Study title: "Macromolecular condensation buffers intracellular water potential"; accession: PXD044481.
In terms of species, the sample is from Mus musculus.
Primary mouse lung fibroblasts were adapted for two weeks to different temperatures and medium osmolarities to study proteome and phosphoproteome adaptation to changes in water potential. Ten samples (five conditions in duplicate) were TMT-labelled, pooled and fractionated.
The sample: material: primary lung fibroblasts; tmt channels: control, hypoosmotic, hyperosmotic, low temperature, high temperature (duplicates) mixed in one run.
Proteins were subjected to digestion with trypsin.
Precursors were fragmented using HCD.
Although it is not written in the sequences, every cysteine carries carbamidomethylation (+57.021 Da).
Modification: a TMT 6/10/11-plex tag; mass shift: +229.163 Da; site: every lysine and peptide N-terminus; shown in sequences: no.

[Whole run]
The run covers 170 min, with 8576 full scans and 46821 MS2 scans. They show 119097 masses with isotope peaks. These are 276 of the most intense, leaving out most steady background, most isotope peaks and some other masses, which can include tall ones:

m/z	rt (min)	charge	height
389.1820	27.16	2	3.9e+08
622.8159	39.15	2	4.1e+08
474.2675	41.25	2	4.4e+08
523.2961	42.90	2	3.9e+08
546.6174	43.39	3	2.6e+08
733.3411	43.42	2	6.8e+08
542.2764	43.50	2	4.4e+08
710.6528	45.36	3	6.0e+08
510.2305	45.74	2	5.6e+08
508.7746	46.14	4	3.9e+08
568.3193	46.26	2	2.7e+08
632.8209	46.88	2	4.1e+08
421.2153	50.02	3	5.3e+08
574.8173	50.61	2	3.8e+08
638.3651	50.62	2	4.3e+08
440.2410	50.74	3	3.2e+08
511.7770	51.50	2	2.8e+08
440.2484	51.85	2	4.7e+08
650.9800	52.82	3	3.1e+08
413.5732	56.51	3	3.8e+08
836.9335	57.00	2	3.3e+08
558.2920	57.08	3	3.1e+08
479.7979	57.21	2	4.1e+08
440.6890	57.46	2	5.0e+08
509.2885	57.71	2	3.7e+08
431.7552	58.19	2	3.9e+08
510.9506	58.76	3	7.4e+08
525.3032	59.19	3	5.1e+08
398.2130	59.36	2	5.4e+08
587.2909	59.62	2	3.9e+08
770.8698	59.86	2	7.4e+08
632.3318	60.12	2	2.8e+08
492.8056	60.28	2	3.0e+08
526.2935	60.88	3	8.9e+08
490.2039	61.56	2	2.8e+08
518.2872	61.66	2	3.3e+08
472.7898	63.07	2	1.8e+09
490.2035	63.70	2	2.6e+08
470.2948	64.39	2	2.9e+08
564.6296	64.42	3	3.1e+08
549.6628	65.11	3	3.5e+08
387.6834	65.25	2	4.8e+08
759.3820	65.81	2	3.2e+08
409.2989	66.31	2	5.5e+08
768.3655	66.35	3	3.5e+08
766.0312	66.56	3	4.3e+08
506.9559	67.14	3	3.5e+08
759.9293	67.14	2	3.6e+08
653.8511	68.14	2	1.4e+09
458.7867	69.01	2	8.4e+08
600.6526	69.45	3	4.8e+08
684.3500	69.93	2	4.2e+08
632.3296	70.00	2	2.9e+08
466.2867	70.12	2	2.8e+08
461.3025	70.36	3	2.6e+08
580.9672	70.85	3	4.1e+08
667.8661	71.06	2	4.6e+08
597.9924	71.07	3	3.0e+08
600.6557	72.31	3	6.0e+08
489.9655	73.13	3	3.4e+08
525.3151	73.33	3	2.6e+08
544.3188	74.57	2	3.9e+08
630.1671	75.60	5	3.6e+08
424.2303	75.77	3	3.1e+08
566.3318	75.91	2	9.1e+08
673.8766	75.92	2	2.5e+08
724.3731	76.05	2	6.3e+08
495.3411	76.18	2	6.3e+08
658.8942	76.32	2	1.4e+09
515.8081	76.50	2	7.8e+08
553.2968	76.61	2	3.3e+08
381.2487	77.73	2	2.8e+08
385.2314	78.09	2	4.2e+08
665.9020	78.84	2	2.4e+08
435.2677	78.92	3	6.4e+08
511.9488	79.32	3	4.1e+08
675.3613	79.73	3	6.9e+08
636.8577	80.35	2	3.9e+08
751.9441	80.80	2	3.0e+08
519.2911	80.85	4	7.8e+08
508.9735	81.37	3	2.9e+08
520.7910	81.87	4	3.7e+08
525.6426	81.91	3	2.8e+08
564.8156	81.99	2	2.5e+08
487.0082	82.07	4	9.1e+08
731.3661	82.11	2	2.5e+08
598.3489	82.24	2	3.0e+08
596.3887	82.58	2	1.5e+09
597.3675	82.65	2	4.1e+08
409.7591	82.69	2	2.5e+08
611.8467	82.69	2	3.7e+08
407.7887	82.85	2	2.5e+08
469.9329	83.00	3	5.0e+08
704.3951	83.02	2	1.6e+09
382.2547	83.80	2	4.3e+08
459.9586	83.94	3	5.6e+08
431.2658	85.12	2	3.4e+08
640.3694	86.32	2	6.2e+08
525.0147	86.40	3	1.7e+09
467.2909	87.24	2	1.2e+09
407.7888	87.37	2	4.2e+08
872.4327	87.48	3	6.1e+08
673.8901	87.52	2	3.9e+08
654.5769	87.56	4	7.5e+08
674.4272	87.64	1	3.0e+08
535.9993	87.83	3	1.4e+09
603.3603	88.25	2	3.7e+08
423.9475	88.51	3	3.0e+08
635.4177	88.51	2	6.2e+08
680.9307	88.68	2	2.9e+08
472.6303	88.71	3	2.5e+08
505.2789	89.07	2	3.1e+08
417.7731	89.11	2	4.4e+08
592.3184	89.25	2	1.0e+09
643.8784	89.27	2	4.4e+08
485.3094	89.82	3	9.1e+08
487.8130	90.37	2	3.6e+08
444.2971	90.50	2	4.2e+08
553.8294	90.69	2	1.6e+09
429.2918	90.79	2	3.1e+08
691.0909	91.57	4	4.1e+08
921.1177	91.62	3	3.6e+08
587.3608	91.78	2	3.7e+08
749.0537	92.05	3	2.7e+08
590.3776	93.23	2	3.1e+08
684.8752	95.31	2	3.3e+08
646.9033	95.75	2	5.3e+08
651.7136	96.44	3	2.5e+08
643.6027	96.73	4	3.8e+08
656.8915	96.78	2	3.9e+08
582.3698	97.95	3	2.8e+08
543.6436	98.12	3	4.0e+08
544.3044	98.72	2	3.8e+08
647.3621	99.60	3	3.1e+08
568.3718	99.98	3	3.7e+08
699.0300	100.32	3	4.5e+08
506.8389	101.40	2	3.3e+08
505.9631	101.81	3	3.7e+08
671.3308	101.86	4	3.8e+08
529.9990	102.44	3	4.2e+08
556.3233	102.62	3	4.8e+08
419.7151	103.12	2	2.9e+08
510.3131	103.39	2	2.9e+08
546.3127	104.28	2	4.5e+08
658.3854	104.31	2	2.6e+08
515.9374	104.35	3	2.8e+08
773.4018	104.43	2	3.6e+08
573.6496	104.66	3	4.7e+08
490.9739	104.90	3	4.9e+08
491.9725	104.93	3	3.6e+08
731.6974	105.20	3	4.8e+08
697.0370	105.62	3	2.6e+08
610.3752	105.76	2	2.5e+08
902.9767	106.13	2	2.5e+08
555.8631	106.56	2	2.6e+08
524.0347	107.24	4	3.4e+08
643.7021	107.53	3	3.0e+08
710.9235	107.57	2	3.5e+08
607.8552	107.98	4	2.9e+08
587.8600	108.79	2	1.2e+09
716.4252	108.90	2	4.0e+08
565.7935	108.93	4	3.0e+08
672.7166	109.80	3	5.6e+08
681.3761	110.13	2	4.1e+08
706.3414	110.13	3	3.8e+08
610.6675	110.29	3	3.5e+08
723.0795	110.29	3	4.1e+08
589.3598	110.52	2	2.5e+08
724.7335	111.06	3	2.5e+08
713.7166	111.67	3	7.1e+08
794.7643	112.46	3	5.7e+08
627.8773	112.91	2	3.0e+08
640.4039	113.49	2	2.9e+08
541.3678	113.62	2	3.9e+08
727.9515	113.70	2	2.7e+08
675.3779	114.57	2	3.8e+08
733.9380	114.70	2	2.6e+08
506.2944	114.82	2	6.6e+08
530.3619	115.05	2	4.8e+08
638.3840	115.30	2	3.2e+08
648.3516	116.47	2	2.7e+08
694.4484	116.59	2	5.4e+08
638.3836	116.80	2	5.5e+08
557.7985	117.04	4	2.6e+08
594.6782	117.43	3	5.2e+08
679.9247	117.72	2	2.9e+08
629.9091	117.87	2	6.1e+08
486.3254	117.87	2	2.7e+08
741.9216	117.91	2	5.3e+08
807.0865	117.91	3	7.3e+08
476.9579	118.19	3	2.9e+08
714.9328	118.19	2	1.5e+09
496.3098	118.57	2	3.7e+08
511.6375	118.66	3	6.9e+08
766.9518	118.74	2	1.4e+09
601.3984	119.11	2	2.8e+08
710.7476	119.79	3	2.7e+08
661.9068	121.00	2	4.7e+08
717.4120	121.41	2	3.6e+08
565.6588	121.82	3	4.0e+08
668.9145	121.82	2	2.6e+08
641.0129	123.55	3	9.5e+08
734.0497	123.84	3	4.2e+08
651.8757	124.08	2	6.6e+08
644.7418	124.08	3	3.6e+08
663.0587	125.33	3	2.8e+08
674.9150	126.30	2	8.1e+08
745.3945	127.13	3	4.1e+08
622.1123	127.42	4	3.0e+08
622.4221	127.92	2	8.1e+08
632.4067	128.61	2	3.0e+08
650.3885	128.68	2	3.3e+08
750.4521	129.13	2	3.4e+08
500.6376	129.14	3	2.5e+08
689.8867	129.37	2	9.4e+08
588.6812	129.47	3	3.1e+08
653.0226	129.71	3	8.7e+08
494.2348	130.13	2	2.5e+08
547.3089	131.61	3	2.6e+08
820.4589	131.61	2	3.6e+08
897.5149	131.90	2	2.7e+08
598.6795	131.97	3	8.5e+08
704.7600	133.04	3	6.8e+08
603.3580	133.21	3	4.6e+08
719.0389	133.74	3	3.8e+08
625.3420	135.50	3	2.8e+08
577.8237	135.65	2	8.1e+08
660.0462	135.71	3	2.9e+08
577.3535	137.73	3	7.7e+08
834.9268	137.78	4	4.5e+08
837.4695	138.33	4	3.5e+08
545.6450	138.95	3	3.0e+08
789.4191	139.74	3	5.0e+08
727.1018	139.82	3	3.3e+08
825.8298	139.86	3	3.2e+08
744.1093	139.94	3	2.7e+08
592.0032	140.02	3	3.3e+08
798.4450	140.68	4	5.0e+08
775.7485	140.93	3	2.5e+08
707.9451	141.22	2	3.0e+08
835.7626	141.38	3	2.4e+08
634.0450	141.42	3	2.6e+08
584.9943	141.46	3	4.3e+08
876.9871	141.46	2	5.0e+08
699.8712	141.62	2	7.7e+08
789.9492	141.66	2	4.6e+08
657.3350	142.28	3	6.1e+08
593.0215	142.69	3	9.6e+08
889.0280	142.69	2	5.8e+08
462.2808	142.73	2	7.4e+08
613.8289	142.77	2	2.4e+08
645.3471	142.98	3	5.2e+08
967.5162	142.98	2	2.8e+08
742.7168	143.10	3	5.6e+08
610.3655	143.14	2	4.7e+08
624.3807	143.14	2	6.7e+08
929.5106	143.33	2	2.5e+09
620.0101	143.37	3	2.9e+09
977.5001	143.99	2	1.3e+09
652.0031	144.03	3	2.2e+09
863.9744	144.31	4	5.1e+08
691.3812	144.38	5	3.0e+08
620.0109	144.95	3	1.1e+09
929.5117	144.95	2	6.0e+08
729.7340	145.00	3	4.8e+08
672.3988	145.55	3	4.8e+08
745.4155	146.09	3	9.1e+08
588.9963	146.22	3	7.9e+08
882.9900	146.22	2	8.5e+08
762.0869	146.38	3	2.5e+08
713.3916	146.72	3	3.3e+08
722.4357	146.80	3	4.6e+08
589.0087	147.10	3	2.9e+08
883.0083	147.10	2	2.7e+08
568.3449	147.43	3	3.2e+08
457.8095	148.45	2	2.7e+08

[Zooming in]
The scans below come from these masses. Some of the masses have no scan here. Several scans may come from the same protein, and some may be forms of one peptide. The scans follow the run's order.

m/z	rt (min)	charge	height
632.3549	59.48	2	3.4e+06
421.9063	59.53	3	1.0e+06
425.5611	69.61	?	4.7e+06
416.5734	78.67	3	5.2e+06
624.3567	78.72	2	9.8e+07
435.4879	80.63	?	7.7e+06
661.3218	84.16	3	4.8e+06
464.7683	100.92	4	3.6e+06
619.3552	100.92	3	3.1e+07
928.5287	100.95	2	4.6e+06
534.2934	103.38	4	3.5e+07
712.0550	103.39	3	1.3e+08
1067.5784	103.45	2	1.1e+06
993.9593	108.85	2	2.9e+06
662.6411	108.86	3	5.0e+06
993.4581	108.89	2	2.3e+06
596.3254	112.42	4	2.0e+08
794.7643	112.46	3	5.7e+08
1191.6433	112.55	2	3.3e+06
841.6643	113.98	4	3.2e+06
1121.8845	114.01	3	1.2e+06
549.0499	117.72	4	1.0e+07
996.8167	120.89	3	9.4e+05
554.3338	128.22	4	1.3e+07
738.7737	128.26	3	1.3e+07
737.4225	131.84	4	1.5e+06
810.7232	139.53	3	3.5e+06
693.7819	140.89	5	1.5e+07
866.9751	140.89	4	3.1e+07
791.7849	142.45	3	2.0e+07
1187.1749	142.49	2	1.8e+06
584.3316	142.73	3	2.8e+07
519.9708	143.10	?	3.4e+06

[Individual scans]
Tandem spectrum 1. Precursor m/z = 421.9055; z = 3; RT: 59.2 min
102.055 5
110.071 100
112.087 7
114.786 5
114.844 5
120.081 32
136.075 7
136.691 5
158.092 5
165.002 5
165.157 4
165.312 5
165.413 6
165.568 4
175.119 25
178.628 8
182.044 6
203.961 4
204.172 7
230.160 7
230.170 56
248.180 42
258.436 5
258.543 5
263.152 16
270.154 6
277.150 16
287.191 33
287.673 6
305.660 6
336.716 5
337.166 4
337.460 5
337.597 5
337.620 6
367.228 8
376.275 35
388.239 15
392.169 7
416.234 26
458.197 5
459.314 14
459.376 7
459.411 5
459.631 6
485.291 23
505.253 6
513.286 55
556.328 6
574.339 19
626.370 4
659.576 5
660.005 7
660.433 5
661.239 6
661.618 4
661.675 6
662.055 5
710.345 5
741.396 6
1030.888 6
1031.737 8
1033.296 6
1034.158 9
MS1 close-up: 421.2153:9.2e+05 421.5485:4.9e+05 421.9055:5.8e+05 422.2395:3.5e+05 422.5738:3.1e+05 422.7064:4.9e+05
Peak labels:
- 376.275: y1 +K
- 287.191: b1 +G
- 513.286: b3 +PE
- 626.370: b4 +I
- 741.396: b5 +D
- 459.314: y2-CH4SO
- 574.339: y3-CH4SO
- 485.291: a3
- 416.234: prec-NH3+++
- 102.055: E immonium
- 230.170: tag ion
Ranking: {"GPEIDM[Oxidation]K": "98%"}

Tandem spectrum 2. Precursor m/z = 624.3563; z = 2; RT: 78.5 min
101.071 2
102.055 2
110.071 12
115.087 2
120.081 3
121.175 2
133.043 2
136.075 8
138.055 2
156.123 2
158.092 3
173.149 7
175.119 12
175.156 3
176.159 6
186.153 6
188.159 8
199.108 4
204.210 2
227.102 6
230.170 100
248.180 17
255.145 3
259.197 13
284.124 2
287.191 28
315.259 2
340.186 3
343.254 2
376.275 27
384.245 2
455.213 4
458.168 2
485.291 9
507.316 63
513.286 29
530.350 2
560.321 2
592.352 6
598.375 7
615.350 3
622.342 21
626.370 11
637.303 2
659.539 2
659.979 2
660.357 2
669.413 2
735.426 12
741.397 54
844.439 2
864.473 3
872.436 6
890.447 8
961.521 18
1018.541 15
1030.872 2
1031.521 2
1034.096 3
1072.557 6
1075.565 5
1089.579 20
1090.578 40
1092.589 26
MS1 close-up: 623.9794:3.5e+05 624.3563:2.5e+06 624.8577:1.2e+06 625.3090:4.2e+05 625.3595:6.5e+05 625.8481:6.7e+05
Compared with scan 1, this peptide measures about 16.00 Da lighter. Shared peaks include that scan's b1, b3, b4, b5 and y1.
Peak labels:
- 376.275: y1 +K
- 507.316: y2 +M
- 622.342: y3 +D
- 735.426: y4 +I
- 864.473: y5 +E
- 961.521: y6 +P
- 287.191: b1 +G
- 384.245: b2 +P
- 513.286: b3 +E
- 626.370: b4 +I
- 741.397: b5 +D
- 872.436: b6 +M
- 259.197: a1
- 485.291: a3
- 598.375: a4
- 844.439: a6
- 615.350: prec-H2O++
- 199.108: internal-PE-CO
- 227.102: internal-PE
- 340.186: internal-PEI
- 455.213: internal-PEID
- 102.055: E immonium
- 230.170: tag ion
Ranking: {"GPEIDMK": "99%"}

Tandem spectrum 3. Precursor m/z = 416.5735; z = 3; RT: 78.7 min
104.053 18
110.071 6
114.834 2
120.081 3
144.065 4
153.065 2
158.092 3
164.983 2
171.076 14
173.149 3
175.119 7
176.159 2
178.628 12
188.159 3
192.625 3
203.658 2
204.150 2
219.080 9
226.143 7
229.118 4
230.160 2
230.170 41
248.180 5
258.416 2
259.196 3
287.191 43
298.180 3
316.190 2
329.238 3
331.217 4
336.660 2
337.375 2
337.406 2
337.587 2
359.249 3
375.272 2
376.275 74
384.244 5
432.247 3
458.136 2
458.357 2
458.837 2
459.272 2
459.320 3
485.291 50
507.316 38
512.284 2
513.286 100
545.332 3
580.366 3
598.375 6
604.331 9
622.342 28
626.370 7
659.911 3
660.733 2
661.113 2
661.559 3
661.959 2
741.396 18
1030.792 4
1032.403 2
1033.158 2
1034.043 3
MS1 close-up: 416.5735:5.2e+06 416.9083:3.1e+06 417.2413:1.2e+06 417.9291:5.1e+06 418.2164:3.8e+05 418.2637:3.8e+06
Same neutral mass as scan 2, at another charge and at about the same time. The peaks in common include that scan's b1, b2, b3, b4, b5, y1, y2 and y3.
Peak labels:
- 376.275: y1 +K
- 507.316: y2 +M
- 622.342: y3 +D
- 287.191: b1 +G
- 384.244: b2 +P
- 513.286: b3 +E
- 626.370: b4 +I
- 741.396: b5 +D
- 359.249: y1-NH3
- 604.331: y3-H2O
- 259.196: a1
- 485.291: a3
- 598.375: a4
- 229.118: internal-ID
- 104.053: M immonium
- 230.170: tag ion
Ranking: {"GPEIDMK": "99%"}

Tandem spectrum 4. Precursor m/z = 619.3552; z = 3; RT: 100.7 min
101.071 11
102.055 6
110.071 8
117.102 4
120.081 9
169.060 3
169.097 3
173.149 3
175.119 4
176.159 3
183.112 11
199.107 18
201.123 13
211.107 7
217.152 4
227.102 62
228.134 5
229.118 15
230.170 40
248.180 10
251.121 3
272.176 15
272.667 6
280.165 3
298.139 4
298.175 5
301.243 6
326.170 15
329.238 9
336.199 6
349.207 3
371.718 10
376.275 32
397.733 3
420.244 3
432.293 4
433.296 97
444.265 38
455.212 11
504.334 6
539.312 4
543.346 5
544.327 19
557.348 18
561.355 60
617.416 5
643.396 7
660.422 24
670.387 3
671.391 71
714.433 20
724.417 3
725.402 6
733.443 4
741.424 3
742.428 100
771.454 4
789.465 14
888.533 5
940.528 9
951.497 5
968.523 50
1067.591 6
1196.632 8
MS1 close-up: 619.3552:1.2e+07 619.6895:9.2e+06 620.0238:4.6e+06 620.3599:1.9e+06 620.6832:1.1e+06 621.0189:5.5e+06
Peak labels:
- 376.275: y1 +K
- 433.296: y2 +G
- 217.152: y2++
- 561.355: y3 +Q
- 660.422: y4 +V
- 789.465: y5 +E
- 888.533: y6 +V
- 329.238: b1 +V
- 444.265: b2 +D
- 557.348: b3 +I
- 671.391: b4 +N
- 742.428: b5 +A
- 968.523: b7 +PE
- 1067.591: b8 +V
- 1196.632: b9 +E
- 543.346: y3-H2O
- 544.327: y3-NH3
- 272.667: y3-NH3++
- 643.396: y4-NH3
- 771.454: y5-H2O
- 724.417: b5-H2O
- 725.402: b5-NH3
- 951.497: b7-NH3
- 301.243: a1
- 714.433: a5
- 940.528: a7
- 169.097: internal-AP
- 199.107: internal-PE-CO
- 201.123: internal-DI-CO
- 227.102: internal-PE
- 228.134: internal-IN
- 229.118: internal-DI
- 298.139: internal-APE
- 326.170: internal-PEV
- 455.212: internal-PEVE
- 101.071: Q immonium
- 102.055: E immonium
- 230.170: tag ion
Ranking: {"VDINAPEVEVQGK": "99%"}

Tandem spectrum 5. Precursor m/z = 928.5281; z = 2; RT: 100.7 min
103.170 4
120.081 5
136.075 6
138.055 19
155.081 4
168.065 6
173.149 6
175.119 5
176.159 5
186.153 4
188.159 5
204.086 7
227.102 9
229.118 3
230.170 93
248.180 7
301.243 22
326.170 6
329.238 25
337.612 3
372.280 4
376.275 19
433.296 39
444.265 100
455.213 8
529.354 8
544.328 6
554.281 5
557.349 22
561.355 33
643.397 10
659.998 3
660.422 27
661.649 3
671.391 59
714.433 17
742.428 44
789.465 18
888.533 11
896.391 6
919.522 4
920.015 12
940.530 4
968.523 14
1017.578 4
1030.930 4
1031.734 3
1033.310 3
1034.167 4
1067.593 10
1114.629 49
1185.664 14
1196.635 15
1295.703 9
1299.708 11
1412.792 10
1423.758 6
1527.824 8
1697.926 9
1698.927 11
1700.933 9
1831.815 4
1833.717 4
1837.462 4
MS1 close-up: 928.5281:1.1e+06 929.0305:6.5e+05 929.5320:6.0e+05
The same neutral mass as scan 4, at another charge and at about the same time. The peaks in common include that scan's b8, b9, y1, y2, y3, y4, y5 and y6.
Peak labels:
- 376.275: y1 +K
- 433.296: y2 +G
- 561.355: y3 +Q
- 660.422: y4 +V
- 789.465: y5 +E
- 888.533: y6 +V
- 1017.578: y7 +E
- 1114.629: y8 +P
- 1185.664: y9 +A
- 1299.708: y10 +N
- 1412.792: y11 +I
- 1527.824: y12 +D
- 329.238: b1 +V
- 444.265: b2 +D
- 557.349: b3 +I
- 671.391: b4 +N
- 742.428: b5 +A
- 968.523: b7 +PE
- 1067.593: b8 +V
- 1196.635: b9 +E
- 1295.703: b10 +V
- 1423.758: b11 +Q
- 544.328: y3-NH3
- 643.397: y4-NH3
- 301.243: a1
- 529.354: a3
- 714.433: a5
- 940.530: a7
- 919.522: prec-H2O++
- 920.015: prec-NH3++
- 227.102: internal-PE
- 229.118: internal-DI
- 326.170: internal-PEV
- 455.213: internal-PEVE
- 554.281: internal-PEVEV
- 230.170: tag ion
Ranking: {"VDINAPEVEVQGK": "99%"}

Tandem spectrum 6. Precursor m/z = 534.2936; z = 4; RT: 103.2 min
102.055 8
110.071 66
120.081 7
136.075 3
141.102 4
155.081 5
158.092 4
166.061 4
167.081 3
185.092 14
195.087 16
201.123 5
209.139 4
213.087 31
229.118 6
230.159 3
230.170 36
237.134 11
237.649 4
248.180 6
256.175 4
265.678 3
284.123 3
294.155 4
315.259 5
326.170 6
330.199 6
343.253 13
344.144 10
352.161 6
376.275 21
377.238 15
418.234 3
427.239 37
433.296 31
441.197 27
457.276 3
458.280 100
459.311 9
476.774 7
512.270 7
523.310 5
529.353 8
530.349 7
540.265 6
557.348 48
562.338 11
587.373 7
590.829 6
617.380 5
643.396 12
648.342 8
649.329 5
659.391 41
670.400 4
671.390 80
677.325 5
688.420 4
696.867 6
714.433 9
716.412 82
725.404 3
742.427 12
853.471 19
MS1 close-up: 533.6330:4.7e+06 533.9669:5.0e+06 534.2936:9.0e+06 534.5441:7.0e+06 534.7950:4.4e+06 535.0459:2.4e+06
Peak labels:
- 376.275: y1 +K
- 433.296: y2 +G
- 562.338: y3 +E
- 659.391: y4 +P
- 330.199: y4++
- 716.412: y5 +G
- 853.471: y6 +H
- 427.239: y6++
- 476.774: y7++ +V
- 590.829: y9++ +ID
- 648.342: y10++ +D
- 696.867: y11++ +P
- 343.253: b1 +L
- 458.280: b2 +D
- 557.348: b3 +V
- 671.390: b4 +N
- 742.427: b5 +A
- 418.234: y6-H2O++
- 725.404: b5-NH3
- 315.259: a1
- 529.353: a3
- 643.396: a4
- 714.433: a5
- 155.081: internal-GP
- 185.092: internal-PD-CO
- 195.087: internal-HG
- 201.123: internal-DI-CO
- 209.139: internal-VH-CO
- 213.087: internal-PD
- 229.118: internal-DI
- 237.134: internal-VH
- 284.123: internal-APD
- 294.155: internal-VHG
- 326.170: internal-PDI
- 344.144: internal-DID
- 352.161: internal-DVH
- 441.197: internal-PDID
- 540.265: internal-PDIDV
- 677.325: internal-PDIDVH
- 102.055: E immonium
- 110.071: H immonium
- 230.170: tag ion
Ranking: {"LDVNAPDIDVHGPEGK": "99%"}

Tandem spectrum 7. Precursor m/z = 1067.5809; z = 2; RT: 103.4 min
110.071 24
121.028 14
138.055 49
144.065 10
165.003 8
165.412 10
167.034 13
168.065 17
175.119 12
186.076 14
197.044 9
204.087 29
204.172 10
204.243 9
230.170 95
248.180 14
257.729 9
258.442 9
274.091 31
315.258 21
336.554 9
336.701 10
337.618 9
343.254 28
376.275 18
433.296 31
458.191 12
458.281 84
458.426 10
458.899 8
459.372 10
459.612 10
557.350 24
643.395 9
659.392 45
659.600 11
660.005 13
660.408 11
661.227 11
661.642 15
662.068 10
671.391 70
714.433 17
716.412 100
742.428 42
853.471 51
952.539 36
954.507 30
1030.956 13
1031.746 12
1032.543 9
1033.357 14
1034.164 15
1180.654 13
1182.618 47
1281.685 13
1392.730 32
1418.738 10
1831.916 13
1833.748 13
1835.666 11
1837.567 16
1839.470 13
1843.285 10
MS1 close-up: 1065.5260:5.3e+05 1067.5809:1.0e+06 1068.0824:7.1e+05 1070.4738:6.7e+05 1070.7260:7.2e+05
The same neutral mass as scan 6, at another charge and at about the same time. Recurring here: scan 6's b3, b4, b5, y1, y2, y4, y5 and y6.
Peak labels:
- 376.275: y1 +K
- 433.296: y2 +G
- 659.392: y4 +PE
- 716.412: y5 +G
- 853.471: y6 +H
- 952.539: y7 +V
- 1180.654: y9 +ID
- 1392.730: y11 +PD
- 343.254: b1 +L
- 458.281: b2 +D
- 557.350: b3 +V
- 671.391: b4 +N
- 742.428: b5 +A
- 954.507: b7 +PD
- 1182.618: b9 +ID
- 1281.685: b10 +V
- 1418.738: b11 +H
- 315.258: a1
- 643.395: a4
- 714.433: a5
- 110.071: H immonium
- 230.170: tag ion
Ranking: {"LDVNAPDIDVHGPEGK": "99%"}

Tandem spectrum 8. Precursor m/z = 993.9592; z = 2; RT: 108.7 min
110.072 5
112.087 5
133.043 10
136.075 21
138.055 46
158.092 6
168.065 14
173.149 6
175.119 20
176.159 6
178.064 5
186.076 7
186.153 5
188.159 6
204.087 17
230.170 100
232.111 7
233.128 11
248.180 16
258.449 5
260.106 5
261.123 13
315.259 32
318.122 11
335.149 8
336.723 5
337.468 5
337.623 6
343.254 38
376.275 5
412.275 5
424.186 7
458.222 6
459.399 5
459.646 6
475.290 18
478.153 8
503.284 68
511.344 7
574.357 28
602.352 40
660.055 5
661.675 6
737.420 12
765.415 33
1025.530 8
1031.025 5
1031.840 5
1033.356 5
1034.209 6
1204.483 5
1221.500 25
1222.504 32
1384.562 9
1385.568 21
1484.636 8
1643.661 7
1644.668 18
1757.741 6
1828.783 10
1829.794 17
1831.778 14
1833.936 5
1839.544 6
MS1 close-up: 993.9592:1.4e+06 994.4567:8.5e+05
Peak labels:
- 175.119: y1 +R
- 335.149: y2 +C
- 1221.500: y9
- 1384.562: y10 +Y
- 1643.661: y12 +CV
- 343.254: b1 +L
- 503.284: b2 +C
- 602.352: b3 +V
- 765.415: b4 +Y
- 1025.530: b6 +PY
- 158.092: y1-NH3
- 318.122: y2-NH3
- 478.153: y3-NH3
- 1204.483: y9-NH3
- 315.259: a1
- 475.290: a2
- 574.357: a3
- 737.420: a4
- 232.111: internal-CV-CO
- 233.128: internal-YP-CO
- 260.106: internal-CV
- 261.123: internal-YP
- 424.186: internal-YPY
- 112.087: R-NH3 immonium
- 133.043: C(cam) immonium
- 136.075: Y immonium
- 230.170: tag ion
- 1222.504: y9 iso1
- 1385.568: y10 iso1
- 1644.668: y12 iso1
Ranking: {"LCVYPYYTTTCCR picked at isotope +1": "99%"}

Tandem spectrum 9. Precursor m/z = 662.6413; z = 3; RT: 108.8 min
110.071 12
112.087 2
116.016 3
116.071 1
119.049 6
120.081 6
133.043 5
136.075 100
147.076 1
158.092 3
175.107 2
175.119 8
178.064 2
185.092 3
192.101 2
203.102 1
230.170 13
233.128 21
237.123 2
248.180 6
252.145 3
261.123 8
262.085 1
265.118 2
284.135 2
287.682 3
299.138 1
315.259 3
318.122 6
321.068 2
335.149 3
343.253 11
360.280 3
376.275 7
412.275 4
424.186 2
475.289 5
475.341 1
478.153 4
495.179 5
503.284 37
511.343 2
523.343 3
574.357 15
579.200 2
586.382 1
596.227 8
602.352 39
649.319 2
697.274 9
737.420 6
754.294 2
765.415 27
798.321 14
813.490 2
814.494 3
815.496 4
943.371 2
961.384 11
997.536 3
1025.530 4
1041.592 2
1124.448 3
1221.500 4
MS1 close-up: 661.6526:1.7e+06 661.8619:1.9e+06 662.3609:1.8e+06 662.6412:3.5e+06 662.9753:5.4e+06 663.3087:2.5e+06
Peak labels:
- 175.119: y1 +R
- 335.149: y2 +C
- 495.179: y3 +C
- 596.227: y4 +T
- 697.274: y5 +T
- 798.321: y6 +T
- 961.384: y7 +Y
- 1124.448: y8 +Y
- 1221.500: y9 +P
- 343.253: b1 +L
- 503.284: b2 +C
- 602.352: b3 +V
- 765.415: b4 +Y
- 1025.530: b6 +PY
- 158.092: y1-NH3
- 318.122: y2-NH3
- 478.153: y3-NH3
- 579.200: y4-NH3
- 943.371: y7-H2O
- 315.259: a1
- 475.289: a2
- 574.357: a3
- 737.420: a4
- 997.536: a6
- 175.107: internal-TT-CO
- 185.092: internal-TT-H2O
- 203.102: internal-TT
- 233.128: internal-YP-CO
- 237.123: internal-YT-CO
- 261.123: internal-YP
- 262.085: internal-TC
- 265.118: internal-YT
- 321.068: internal-CC
- 424.186: internal-YPY
- 112.087: R-NH3 immonium
- 133.043: C(cam) immonium
- 136.075: Y immonium
- 230.170: tag ion
Ranking: {"LCVYPYYTTTCCR": "99%"}

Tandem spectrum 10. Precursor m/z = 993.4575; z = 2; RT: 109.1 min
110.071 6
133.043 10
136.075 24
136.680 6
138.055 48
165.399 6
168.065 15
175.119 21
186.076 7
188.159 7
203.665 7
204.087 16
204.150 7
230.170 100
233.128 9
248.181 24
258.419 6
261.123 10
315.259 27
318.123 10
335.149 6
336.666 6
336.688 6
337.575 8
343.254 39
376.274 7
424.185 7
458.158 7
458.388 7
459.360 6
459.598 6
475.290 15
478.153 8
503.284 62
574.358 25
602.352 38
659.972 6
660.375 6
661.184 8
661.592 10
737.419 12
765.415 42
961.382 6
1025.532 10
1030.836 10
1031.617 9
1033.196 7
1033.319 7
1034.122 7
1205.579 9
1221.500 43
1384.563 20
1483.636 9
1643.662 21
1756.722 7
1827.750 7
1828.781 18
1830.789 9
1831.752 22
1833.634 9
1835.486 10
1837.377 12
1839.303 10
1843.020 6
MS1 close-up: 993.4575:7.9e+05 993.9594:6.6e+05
Same neutral mass as scan 9, in a different charge state and at about the same time. The peaks in common include scan 9's b2, b3, b4, b6, y1, y2, y7 and y9.
Peak labels:
- 175.119: y1 +R
- 335.149: y2 +C
- 961.382: y7
- 1221.500: y9 +PY
- 1384.563: y10 +Y
- 1483.636: y11 +V
- 1643.662: y12 +C
- 343.254: b1 +L
- 503.284: b2 +C
- 602.352: b3 +V
- 765.415: b4 +Y
- 1025.532: b6 +PY
- 318.123: y2-NH3
- 478.153: y3-NH3
- 315.259: a1
- 475.290: a2
- 574.358: a3
- 737.419: a4
- 233.128: internal-YP-CO
- 261.123: internal-YP
- 424.185: internal-YPY
- 133.043: C(cam) immonium
- 136.075: Y immonium
- 230.170: tag ion
Ranking: {"LCVYPYYTTTCCR": "99%"}

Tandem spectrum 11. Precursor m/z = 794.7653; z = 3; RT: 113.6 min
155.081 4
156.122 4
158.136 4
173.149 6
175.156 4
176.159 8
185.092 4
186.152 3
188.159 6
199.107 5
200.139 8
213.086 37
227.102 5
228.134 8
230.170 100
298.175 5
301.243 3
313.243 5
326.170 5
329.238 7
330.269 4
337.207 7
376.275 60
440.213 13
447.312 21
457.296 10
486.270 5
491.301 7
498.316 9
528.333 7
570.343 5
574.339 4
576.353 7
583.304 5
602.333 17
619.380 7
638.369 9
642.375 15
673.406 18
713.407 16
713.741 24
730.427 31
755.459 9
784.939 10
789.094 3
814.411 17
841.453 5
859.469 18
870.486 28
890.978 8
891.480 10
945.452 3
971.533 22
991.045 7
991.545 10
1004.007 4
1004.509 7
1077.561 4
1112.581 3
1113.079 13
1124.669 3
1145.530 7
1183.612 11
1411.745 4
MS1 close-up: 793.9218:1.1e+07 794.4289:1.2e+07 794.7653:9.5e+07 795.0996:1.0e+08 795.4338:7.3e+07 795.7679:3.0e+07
Peak labels:
- 376.275: y1 +K
- 447.312: y2 +A
- 576.353: y3 +E
- 673.406: y4 +P
- 337.207: y4++
- 730.427: y5 +G
- 859.469: y6 +E
- 329.238: b1 +V
- 457.296: b2 +Q
- 528.333: b3 +A
- 642.375: b4 +N
- 755.459: b5 +L
- 870.486: b6 +D
- 971.533: b7 +T
- 1183.612: b9 +PD
- 713.407: y5-NH3
- 841.453: y6-H2O
- 301.243: a1
- 789.094: prec-NH3+++
- 155.081: internal-GP
- 185.092: internal-PD-CO
- 199.107: internal-TP
- 200.139: internal-NL-CO
- 213.086: internal-PD
- 227.102: internal-PE
- 228.134: internal-NL
- 326.170: internal-PDI
- 440.213: internal-PDIN
- 230.170: tag ion
Ranking: {"VQANLDTPDINIEGPEAK": "99%"}

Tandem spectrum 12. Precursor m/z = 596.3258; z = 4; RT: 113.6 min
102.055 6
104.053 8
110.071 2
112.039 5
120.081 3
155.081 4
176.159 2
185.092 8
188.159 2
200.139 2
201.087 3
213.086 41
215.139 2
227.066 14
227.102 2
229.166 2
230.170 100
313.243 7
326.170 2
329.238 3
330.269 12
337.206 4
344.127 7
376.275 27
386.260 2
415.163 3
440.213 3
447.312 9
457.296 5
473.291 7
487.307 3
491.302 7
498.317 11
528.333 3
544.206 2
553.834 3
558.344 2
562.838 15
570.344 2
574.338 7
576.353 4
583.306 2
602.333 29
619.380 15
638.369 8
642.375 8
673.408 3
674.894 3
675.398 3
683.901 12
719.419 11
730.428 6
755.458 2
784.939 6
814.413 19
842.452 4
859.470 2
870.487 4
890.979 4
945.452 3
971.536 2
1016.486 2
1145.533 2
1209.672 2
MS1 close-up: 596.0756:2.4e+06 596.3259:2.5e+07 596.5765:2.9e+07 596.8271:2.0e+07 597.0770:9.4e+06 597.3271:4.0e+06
Same neutral mass as scan 11, in a different charge state and at about the same time. Shared peaks include that scan's b7, y1, y2, y3, y4, y4++, y5 and y6.
Peak labels:
- 376.275: y1 +K
- 447.312: y2 +A
- 576.353: y3 +E
- 673.408: y4 +P
- 337.206: y4++
- 730.428: y5 +G
- 859.470: y6 +E
- 814.413: y13++
- 329.238: b1 +V
- 457.296: b2 +Q
- 528.333: b3 +A
- 642.375: b4 +N
- 755.458: b5 +L
- 870.487: b6 +D
- 971.536: b7 +T
- 558.344: y3-H2O
- 842.452: y6-NH3
- 326.170: internal-PDI
- 440.213: internal-PDIN
- 102.055: E immonium
- 230.170: tag ion
Ranking: {"VQANLDTPDINIEGPEAK": "99%"}

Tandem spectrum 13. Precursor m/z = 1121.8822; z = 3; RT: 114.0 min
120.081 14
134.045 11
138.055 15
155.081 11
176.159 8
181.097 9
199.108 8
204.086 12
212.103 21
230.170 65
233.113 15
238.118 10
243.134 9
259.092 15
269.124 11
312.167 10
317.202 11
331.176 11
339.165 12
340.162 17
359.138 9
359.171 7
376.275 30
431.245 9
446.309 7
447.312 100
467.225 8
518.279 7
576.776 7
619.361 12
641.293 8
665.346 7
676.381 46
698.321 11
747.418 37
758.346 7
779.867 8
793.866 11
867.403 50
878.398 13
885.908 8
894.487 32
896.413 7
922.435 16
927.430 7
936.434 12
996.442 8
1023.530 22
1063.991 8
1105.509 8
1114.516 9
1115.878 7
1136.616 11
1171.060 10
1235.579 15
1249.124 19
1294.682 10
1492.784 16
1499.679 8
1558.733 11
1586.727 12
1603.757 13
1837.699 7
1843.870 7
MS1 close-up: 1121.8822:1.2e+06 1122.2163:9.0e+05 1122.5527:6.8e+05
Peak labels:
- 376.275: y1 +K
- 447.312: y2 +A
- 619.361: y4 +GD
- 676.381: y5 +G
- 747.418: y6 +A
- 894.487: y7 +F
- 1023.530: y8 +E
- 1136.616: y9 +L
- 1294.682: y11 +GT
- 1492.784: y13 +PT
- 1249.124: y22++
- 317.202: b1 +S
- 431.245: b2 +N
- 518.279: b3 +S
- 665.346: b4 +F
- 867.403: b6 +SD
- 996.442: b7 +E
- 576.776: b8++ +R
- 641.293: b9++ +E
- 758.346: b11++ +FS
- 1586.727: b12 +A
- 793.866: b12++
- 885.908: b14++ +PS
- 936.434: b15++ +T
- 1063.991: b18++ +PTG
- 1114.516: b19++ +T
- 1171.060: b20++ +L
- 1235.579: b21++ +E
- 927.430: b15-H2O++
- 1105.509: b19-H2O++
- 1558.733: a12
- 1115.878: prec-H2O+++
- 181.097: internal-TP-H2O
- 199.108: internal-TP
- 243.134: internal-LE
- 120.081: F immonium
- 230.170: tag ion
Ranking: {"SNSFSDEREFSAPSTPTGTLEFAGGDAK": "99%"}

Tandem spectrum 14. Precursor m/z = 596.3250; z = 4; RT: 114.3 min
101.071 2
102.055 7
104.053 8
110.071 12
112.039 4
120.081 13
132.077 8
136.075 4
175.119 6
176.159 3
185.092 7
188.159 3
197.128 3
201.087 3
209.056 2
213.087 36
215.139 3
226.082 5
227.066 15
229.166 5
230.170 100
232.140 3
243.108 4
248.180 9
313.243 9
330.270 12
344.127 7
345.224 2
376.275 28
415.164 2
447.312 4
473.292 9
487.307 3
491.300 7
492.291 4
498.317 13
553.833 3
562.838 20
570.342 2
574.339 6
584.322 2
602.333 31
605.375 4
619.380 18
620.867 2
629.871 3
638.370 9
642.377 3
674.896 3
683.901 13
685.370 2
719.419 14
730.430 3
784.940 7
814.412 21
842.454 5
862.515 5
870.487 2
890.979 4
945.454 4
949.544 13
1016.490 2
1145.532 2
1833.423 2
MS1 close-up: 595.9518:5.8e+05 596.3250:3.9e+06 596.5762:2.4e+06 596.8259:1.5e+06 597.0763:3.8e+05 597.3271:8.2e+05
Same neutral mass as scan 11, in a different charge state. Recurring here: scan 11's b4, b6, y1, y2 and y5.
Peak labels:
- 376.275: y1 +K
- 447.312: y2 +A
- 730.430: y5 +GPE
- 642.377: b4
- 870.487: b6 +LD
- 101.071: Q immonium
- 102.055: E immonium
- 230.170: tag ion
Ranking: {"VQANLDTPDINIEGPEAK": "90%"}

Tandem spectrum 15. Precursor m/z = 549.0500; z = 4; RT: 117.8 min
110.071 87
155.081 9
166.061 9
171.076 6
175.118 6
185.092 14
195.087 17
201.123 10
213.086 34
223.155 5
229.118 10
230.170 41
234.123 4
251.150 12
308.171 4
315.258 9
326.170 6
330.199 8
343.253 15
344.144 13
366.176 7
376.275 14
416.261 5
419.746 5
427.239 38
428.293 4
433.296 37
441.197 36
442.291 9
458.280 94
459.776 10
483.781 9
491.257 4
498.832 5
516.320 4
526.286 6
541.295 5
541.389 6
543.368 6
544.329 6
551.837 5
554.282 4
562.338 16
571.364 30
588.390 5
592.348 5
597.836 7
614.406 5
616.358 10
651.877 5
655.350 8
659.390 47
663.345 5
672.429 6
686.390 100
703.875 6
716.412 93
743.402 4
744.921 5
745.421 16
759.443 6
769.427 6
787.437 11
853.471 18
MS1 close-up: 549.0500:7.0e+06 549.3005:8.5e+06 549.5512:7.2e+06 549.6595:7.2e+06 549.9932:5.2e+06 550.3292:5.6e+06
Peak labels:
- 376.275: y1 +K
- 433.296: y2 +G
- 562.338: y3 +E
- 659.390: y4 +P
- 330.199: y4++
- 716.412: y5 +G
- 853.471: y6 +H
- 427.239: y6++
- 483.781: y7++ +I
- 541.295: y8++ +D
- 597.836: y9++ +I
- 655.350: y10++ +D
- 703.875: y11++ +P
- 343.253: b1 +L
- 458.280: b2 +D
- 571.364: b3 +I
- 686.390: b4 +D
- 787.437: b5 +T
- 544.329: y3-H2O
- 769.427: b5-H2O
- 315.258: a1
- 543.368: a3
- 759.443: a5
- 155.081: internal-GP
- 185.092: internal-PD-CO
- 195.087: internal-HG
- 201.123: internal-DI-CO
- 213.086: internal-PD
- 223.155: internal-IH-CO
- 229.118: internal-DI
- 251.150: internal-IH
- 308.171: internal-IHG
- 326.170: internal-PDI
- 344.144: internal-DID
- 366.176: internal-DIH
- 441.197: internal-PDID
- 554.282: internal-PDIDI
- 110.071: H immonium
- 230.170: tag ion
Ranking: {"LDIDTPDIDIHGPEGK": "99%"}

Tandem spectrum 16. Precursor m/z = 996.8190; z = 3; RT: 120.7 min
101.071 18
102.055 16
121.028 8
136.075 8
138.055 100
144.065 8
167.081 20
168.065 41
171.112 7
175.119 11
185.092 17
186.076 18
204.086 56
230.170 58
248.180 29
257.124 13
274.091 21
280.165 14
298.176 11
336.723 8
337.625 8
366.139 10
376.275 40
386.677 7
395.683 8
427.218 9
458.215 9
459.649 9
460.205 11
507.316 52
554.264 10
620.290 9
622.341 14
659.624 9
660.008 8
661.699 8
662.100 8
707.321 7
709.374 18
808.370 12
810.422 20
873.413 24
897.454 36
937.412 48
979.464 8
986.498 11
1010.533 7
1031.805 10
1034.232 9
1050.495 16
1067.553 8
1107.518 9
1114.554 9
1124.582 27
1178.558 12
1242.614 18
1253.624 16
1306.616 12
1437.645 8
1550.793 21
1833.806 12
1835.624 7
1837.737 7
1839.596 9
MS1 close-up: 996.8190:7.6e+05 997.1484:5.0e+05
Peak labels:
- 376.275: y1 +K
- 507.316: y2 +M
- 622.341: y3 +D
- 709.374: y4 +S
- 810.422: y5 +T
- 897.454: y6 +S
- 1010.533: y7 +L
- 1067.553: y8 +G
- 1124.582: y9 +G
- 1253.624: y10 +E
- 1550.793: y13 +PSL
- 620.290: b4
- 707.321: b5 +S
- 808.370: b6 +T
- 937.412: b7 +E
- 1050.495: b8 +I
- 1107.518: b9 +G
- 1178.558: b10 +A
- 1306.616: b11 +Q
- 1437.645: b12 +M
- 873.413: b7-CH4SO
- 986.498: b8-CH4SO
- 1114.554: b10-CH4SO
- 1242.614: b11-CH4SO
- 257.124: internal-GAQ
- 280.165: internal-PSL-H2O
- 298.176: internal-PSL
- 427.218: internal-PSLE
- 101.071: Q immonium
- 102.055: E immonium
- 230.170: tag ion
Ranking: {"M[Oxidation]EGGSTEIGAQMPSLEGGLSTSDMK picked at isotope +1": "99%"}

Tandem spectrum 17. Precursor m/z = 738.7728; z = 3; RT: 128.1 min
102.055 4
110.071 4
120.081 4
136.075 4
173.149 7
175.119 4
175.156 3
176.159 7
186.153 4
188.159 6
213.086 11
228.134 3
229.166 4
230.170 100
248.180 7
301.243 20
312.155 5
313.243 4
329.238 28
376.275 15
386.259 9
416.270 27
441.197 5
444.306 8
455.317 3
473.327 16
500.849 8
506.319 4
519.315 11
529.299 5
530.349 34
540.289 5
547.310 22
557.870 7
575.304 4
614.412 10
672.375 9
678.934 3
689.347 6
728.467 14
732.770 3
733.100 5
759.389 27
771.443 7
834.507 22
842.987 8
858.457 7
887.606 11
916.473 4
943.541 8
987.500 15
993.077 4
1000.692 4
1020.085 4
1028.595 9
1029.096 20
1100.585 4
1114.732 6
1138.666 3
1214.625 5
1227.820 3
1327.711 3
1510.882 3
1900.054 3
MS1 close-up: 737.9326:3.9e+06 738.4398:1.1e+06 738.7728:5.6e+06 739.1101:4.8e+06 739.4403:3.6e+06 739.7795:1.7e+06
Peak labels:
- 376.275: y1 +K
- 473.327: y2 +P
- 530.349: y3 +G
- 887.606: y4 +K
- 444.306: y4++
- 1000.692: y5 +L
- 500.849: y5++
- 1114.732: y6 +N
- 557.870: y6++
- 1227.820: y7 +L
- 614.412: y7++
- 678.934: y8++ +E
- 728.467: y9++ +V
- 834.507: y11++ +PD
- 943.541: y13++ +SM
- 329.238: b1 +V
- 416.270: b2 +S
- 547.310: b3 +M
- 759.389: b5 +PD
- 858.457: b6 +V
- 987.500: b7 +E
- 1100.585: b8 +L
- 1214.625: b9 +N
- 1327.711: b10 +L
- 842.987: b11++ +K
- 455.317: y2-H2O
- 529.299: b3-H2O
- 301.243: a1
- 519.315: a3
- 732.770: prec-H2O+++
- 733.100: prec-NH3+++
- 213.086: internal-PD
- 228.134: internal-LN
- 312.155: internal-PDV
- 441.197: internal-PDVE
- 102.055: E immonium
- 230.170: tag ion
Ranking: {"VSMPDVELNLKGPK": "99%"}

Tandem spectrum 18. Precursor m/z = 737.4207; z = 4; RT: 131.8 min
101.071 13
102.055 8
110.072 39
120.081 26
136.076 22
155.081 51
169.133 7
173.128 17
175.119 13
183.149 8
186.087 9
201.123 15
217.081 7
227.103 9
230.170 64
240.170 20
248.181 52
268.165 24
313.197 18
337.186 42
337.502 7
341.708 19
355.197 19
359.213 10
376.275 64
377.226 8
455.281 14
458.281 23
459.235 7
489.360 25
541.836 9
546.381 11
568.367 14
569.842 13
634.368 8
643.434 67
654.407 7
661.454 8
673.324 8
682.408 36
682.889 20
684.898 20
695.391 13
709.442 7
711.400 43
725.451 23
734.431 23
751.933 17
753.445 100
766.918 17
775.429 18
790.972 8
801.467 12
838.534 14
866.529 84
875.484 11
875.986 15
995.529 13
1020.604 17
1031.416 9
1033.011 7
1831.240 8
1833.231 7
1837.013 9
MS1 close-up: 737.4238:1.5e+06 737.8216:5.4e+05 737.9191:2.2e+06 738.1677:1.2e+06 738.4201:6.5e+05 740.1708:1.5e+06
Peak labels:
- 376.275: y1 +K
- 489.360: y2 +I
- 546.381: y3 +G
- 643.434: y4 +P
- 455.281: b3 +GPA
- 568.367: b4 +I
- 682.408: b6 +GG
- 753.445: b7 +A
- 866.529: b8 +L
- 1020.604: b10 +PG
- 725.451: a7
- 838.534: a8
- 186.087: internal-GGA
- 268.165: internal-LPG
- 355.197: internal-PGIS
- 101.071: Q immonium
- 102.055: E immonium
- 230.170: tag ion
Ranking: {"GPAIGGALPGISIQGPEGNLQM[Oxidation]PGIK": "80%", "GPAIGGALPGISIQGPQGNLQM[Oxidation]PGIK picked at isotope +1": "10%"}

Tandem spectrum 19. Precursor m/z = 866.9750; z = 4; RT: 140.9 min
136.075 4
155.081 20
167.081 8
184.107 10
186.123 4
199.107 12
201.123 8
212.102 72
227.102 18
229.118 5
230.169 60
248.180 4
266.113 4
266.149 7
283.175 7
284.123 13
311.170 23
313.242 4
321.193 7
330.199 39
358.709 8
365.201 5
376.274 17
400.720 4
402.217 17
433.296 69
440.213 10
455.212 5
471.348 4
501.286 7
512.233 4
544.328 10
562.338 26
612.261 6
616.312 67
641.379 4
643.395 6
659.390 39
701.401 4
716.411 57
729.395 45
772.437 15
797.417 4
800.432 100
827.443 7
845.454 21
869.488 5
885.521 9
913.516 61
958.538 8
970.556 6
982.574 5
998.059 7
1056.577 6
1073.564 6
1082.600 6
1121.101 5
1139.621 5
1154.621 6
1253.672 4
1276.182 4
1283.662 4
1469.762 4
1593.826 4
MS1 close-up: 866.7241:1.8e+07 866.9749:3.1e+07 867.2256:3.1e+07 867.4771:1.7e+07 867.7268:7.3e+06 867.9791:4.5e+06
Peak labels:
- 376.274: y1 +K
- 433.296: y2 +G
- 562.338: y3 +E
- 659.390: y4 +P
- 330.199: y4++
- 716.411: y5 +G
- 358.709: y5++
- 845.454: y6 +E
- 958.538: y7 +I
- 1073.564: y8 +D
- 1469.762: y12
- 970.556: y14++ +LK
- 1056.577: y16++ +GD
- 1121.101: y17++ +E
- 1276.182: y20++ +PNV
- 402.217: b2 +GD
- 501.286: b3 +V
- 616.312: b4 +D
- 729.395: b5 +L
- 800.432: b6 +A
- 913.516: b7 +L
- 998.059: b15++
- 1139.621: b18++ +GPE
- 1253.672: b20++ +ID
- 544.328: y3-H2O
- 641.379: y4-H2O
- 321.193: y4-H2O++
- 827.443: y6-H2O
- 701.401: a5
- 772.437: a6
- 885.521: a7
- 155.081: internal-GP
- 184.107: internal-PN-CO
- 199.107: internal-PE-CO
- 201.123: internal-DL-CO
- 212.102: internal-PN
- 227.102: internal-PE
- 229.118: internal-DL
- 266.113: internal-GPE-H2O
- 284.123: internal-GPE
- 311.170: internal-PNV
- 440.213: internal-PNVE
- 455.212: internal-PEID
- 471.348: internal-LK
- 612.261: internal-PNVEGD
- 643.395: internal-GDLK
- 230.169: tag ion
Ranking: {"GDVDLALPNVEGDLKGPEIDIEGPEGK picked at isotope +1": "99%"}

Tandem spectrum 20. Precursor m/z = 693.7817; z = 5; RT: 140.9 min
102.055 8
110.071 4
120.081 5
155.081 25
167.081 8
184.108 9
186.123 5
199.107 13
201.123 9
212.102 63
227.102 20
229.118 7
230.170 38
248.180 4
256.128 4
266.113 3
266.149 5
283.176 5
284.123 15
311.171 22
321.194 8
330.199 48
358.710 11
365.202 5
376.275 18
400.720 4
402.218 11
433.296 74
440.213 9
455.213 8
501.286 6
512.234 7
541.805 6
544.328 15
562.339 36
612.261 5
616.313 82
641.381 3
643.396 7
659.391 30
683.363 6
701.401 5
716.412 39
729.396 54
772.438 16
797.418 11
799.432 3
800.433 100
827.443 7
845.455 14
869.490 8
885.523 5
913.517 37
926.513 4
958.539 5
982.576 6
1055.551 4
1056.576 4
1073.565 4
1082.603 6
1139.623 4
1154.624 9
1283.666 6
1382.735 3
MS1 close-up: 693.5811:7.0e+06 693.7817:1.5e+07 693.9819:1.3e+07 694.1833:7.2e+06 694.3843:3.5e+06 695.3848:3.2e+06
Peak labels:
- 376.275: y1 +K
- 433.296: y2 +G
- 562.339: y3 +E
- 659.391: y4 +P
- 330.199: y4++
- 716.412: y5 +G
- 358.710: y5++
- 845.455: y6 +E
- 958.539: y7 +I
- 1073.565: y8 +D
- 1056.576: y16++
- 402.218: b2 +GD
- 501.286: b3 +V
- 616.313: b4 +D
- 729.396: b5 +L
- 800.433: b6 +A
- 913.517: b7 +L
- 1139.623: b18++
- 544.328: y3-H2O
- 641.381: y4-H2O
- 321.194: y4-H2O++
- 827.443: y6-H2O
- 1055.551: y8-H2O
- 701.401: a5
- 772.438: a6
- 885.523: a7
- 155.081: internal-GP
- 184.108: internal-PN-CO
- 199.107: internal-PE-CO
- 201.123: internal-DL-CO
- 212.102: internal-PN
- 227.102: internal-PE
- 229.118: internal-DL
- 266.113: internal-GPE-H2O
- 284.123: internal-GPE
- 311.171: internal-PNV
- 440.213: internal-PNVE
- 455.213: internal-PEID
- 612.261: internal-PNVEGD
- 643.396: internal-GDLK
- 102.055: E immonium
- 230.170: tag ion
Ranking: {"GDVDLALPNVEGDLKGPEIDIEGPEGK picked at isotope +1": "99%"}

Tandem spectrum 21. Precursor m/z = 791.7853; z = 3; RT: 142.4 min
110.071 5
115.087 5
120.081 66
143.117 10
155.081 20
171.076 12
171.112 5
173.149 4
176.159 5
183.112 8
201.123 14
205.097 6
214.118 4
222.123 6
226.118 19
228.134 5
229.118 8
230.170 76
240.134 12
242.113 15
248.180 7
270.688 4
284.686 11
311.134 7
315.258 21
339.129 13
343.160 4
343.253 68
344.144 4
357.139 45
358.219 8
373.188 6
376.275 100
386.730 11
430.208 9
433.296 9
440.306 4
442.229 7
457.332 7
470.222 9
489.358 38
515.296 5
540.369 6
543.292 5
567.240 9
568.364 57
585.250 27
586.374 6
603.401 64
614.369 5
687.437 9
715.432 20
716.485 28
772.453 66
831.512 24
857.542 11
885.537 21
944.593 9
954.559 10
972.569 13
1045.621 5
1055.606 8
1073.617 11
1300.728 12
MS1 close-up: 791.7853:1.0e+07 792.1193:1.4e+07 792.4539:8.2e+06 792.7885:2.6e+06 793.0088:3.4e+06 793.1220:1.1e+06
Peak labels:
- 376.275: y1 +K
- 489.358: y2 +I
- 603.401: y3 +N
- 716.485: y4 +I
- 831.512: y5 +D
- 944.593: y6 +L
- 1300.728: y10
- 343.253: b1 +L
- 440.306: b2 +P
- 568.364: b3 +Q
- 715.432: b4 +F
- 772.453: b5 +G
- 885.537: b6 +I
- 972.569: b7 +S
- 1073.617: b8 +T
- 586.374: y3-NH3
- 954.559: b7-H2O
- 1055.606: b8-H2O
- 315.258: a1
- 540.369: a3
- 687.437: a4
- 857.542: a6
- 1045.621: a8
- 143.117: internal-GI-CO
- 155.081: internal-PG
- 171.112: internal-GI
- 183.112: internal-IS-H2O
- 201.123: internal-IS
- 205.097: internal-FG
- 226.118: internal-PQ
- 228.134: internal-IN
- 229.118: internal-DL
- 242.113: internal-PGS
- 343.160: internal-DIN
- 344.144: internal-DLD
- 357.139: internal-PGSD
- 373.188: internal-PQF
- 430.208: internal-PQFG
- 470.222: internal-PGSDL
- 543.292: internal-PQFGI
- 585.250: internal-PGSDLD
- 120.081: F immonium
- 230.170: tag ion
Ranking: {"LPQFGISTPGSDLDINIK": "99%"}

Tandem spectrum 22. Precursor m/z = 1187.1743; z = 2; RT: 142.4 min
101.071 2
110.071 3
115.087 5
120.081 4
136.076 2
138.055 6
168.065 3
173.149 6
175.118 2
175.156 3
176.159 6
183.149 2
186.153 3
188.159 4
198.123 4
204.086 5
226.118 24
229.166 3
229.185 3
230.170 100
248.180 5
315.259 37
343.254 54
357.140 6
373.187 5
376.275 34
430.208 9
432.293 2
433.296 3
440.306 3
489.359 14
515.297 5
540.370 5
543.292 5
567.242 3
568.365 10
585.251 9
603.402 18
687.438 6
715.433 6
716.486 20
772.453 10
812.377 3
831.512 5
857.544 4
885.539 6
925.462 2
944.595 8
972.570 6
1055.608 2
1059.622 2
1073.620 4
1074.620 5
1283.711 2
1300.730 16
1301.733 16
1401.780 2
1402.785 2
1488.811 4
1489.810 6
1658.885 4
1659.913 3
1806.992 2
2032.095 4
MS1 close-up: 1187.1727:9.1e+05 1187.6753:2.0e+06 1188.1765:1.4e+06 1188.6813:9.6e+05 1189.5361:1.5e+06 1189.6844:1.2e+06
The same neutral mass as scan 21, at another charge and at about the same time. Recurring here: that scan's b8, y1, y2, y3, y4, y5, y6 and y10.
Peak labels:
- 376.275: y1 +K
- 489.359: y2 +I
- 603.402: y3 +N
- 716.486: y4 +I
- 831.512: y5 +D
- 944.595: y6 +L
- 1059.622: y7 +D
- 1300.730: y10 +PGS
- 1401.780: y11 +T
- 1488.811: y12 +S
- 343.254: b1 +L
- 440.306: b2 +P
- 568.365: b3 +Q
- 715.433: b4 +F
- 772.453: b5 +G
- 885.539: b6 +I
- 972.570: b7 +S
- 1073.620: b8 +T
- 1283.711: y10-NH3
- 1055.608: b8-H2O
- 315.259: a1
- 540.370: a3
- 687.438: a4
- 857.544: a6
- 198.123: internal-PQ-CO
- 226.118: internal-PQ
- 357.140: internal-PGSD
- 373.187: internal-PQF
- 430.208: internal-PQFG
- 543.292: internal-PQFGI
- 585.251: internal-PGSDLD
- 101.071: Q immonium
- 120.081: F immonium
- 230.170: tag ion
- 1074.620: b8 iso1
- 1301.733: y10 iso1
- 1402.785: y11 iso1
- 1489.810: y12 iso1
Ranking: {"LPQFGISTPGSDLDINIK": "99%"}

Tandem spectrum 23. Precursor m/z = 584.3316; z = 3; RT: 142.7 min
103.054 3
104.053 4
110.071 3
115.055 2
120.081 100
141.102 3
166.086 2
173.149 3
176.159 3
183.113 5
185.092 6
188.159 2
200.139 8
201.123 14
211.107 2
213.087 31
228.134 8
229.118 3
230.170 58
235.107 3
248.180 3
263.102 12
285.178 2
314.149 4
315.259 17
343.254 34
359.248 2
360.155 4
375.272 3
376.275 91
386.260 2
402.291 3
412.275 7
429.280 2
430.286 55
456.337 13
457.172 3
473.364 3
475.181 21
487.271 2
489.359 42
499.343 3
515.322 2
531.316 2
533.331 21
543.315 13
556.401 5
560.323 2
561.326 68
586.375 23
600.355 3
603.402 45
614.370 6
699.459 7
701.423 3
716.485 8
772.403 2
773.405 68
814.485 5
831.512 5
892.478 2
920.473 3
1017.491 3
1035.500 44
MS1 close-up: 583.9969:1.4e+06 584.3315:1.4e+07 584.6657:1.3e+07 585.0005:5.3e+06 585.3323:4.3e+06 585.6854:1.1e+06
Peak labels:
- 376.275: y1 +K
- 489.359: y2 +L
- 603.402: y3 +N
- 716.485: y4 +L
- 831.512: y5 +D
- 343.254: b1 +I
- 430.286: b2 +S
- 561.326: b3 +M
- 773.405: b5 +PD
- 920.473: b6 +F
- 1035.500: b7 +D
- 359.248: y1-NH3
- 586.375: y3-NH3
- 699.459: y4-NH3
- 814.485: y5-NH3
- 412.275: b2-H2O
- 543.315: b3-H2O
- 1017.491: b7-H2O
- 315.259: a1
- 402.291: a2
- 533.331: a3
- 892.478: a6
- 185.092: internal-PD-CO
- 200.139: internal-LN-CO
- 201.123: internal-DL-CO
- 213.087: internal-PD
- 228.134: internal-LN
- 229.118: internal-DL
- 235.107: internal-DF-CO
- 263.102: internal-DF
- 360.155: internal-PDF
- 475.181: internal-PDFD
- 104.053: M immonium
- 120.081: F immonium
- 230.170: tag ion
Ranking: {"ISMPDFDLNLK": "99%"}

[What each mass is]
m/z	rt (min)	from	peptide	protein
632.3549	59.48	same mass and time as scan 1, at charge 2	GPEIDM[Oxidation]K	Ahnak
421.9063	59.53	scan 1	GPEIDM[Oxidation]K	Ahnak
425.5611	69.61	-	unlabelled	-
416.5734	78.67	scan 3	GPEIDMK	Ahnak
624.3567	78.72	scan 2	GPEIDMK	Ahnak
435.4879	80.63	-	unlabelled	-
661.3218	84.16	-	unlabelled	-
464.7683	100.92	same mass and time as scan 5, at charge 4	VDINAPEVEVQGK	Ahnak
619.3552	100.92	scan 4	VDINAPEVEVQGK	Ahnak
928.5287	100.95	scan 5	VDINAPEVEVQGK	Ahnak
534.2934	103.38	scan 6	LDVNAPDIDVHGPEGK	Ahnak
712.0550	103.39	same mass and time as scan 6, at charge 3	LDVNAPDIDVHGPEGK	Ahnak
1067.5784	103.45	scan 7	LDVNAPDIDVHGPEGK	Ahnak
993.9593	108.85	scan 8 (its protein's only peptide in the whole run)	LCVYPYYTTTCCR picked at isotope +1	Adamtsl4 (rests on one peptide)
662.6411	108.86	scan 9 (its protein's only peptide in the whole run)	LCVYPYYTTTCCR	Adamtsl4 (rests on one peptide)
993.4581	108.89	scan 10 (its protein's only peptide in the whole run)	LCVYPYYTTTCCR	Adamtsl4 (rests on one peptide)
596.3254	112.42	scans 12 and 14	VQANLDTPDINIEGPEAK	Ahnak
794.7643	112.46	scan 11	VQANLDTPDINIEGPEAK	Ahnak
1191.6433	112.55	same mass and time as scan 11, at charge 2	VQANLDTPDINIEGPEAK	Ahnak
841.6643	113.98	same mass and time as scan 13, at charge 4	SNSFSDEREFSAPSTPTGTLEFAGGDAK	Ahnak
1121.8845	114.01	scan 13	SNSFSDEREFSAPSTPTGTLEFAGGDAK	Ahnak
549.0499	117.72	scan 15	LDIDTPDIDIHGPEGK	Ahnak
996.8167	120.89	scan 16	M[Oxidation]EGGSTEIGAQMPSLEGGLSTSDMK picked at isotope +1	Ahnak
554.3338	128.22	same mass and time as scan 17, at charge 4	VSMPDVELNLKGPK	Ahnak
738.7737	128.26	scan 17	VSMPDVELNLKGPK	Ahnak
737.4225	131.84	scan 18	GPAIGGALPGISIQGPEGNLQM[Oxidation]PGIK (uncertain)	Ahnak, if the peptide is right
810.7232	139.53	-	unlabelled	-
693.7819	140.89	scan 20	GDVDLALPNVEGDLKGPEIDIEGPEGK picked at isotope +1	Ahnak
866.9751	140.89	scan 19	GDVDLALPNVEGDLKGPEIDIEGPEGK picked at isotope +1	Ahnak
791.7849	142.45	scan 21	LPQFGISTPGSDLDINIK	Ahnak
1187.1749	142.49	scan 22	LPQFGISTPGSDLDINIK	Ahnak
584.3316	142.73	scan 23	ISMPDFDLNLK	Ahnak
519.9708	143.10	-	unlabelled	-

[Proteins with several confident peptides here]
- Scans 1, 2, 3, 4, 5, 6, 7, 11, 12, 13, 14, 15, 16, 17, 19, 20, 21, 22 and 23: 11 peptides of AHNAK nucleoprotein (Ahnak, E9Q616). These scans cover residues 2988-3003, 3113-3125, 3143-3156, 4237-4247, 4253-4279, 4338-4353, 4658-4664, 4944-4961, 5028-5052, 5188-5205 and 5553-5580 of its 5656 residues. Scan 18 may belong here too.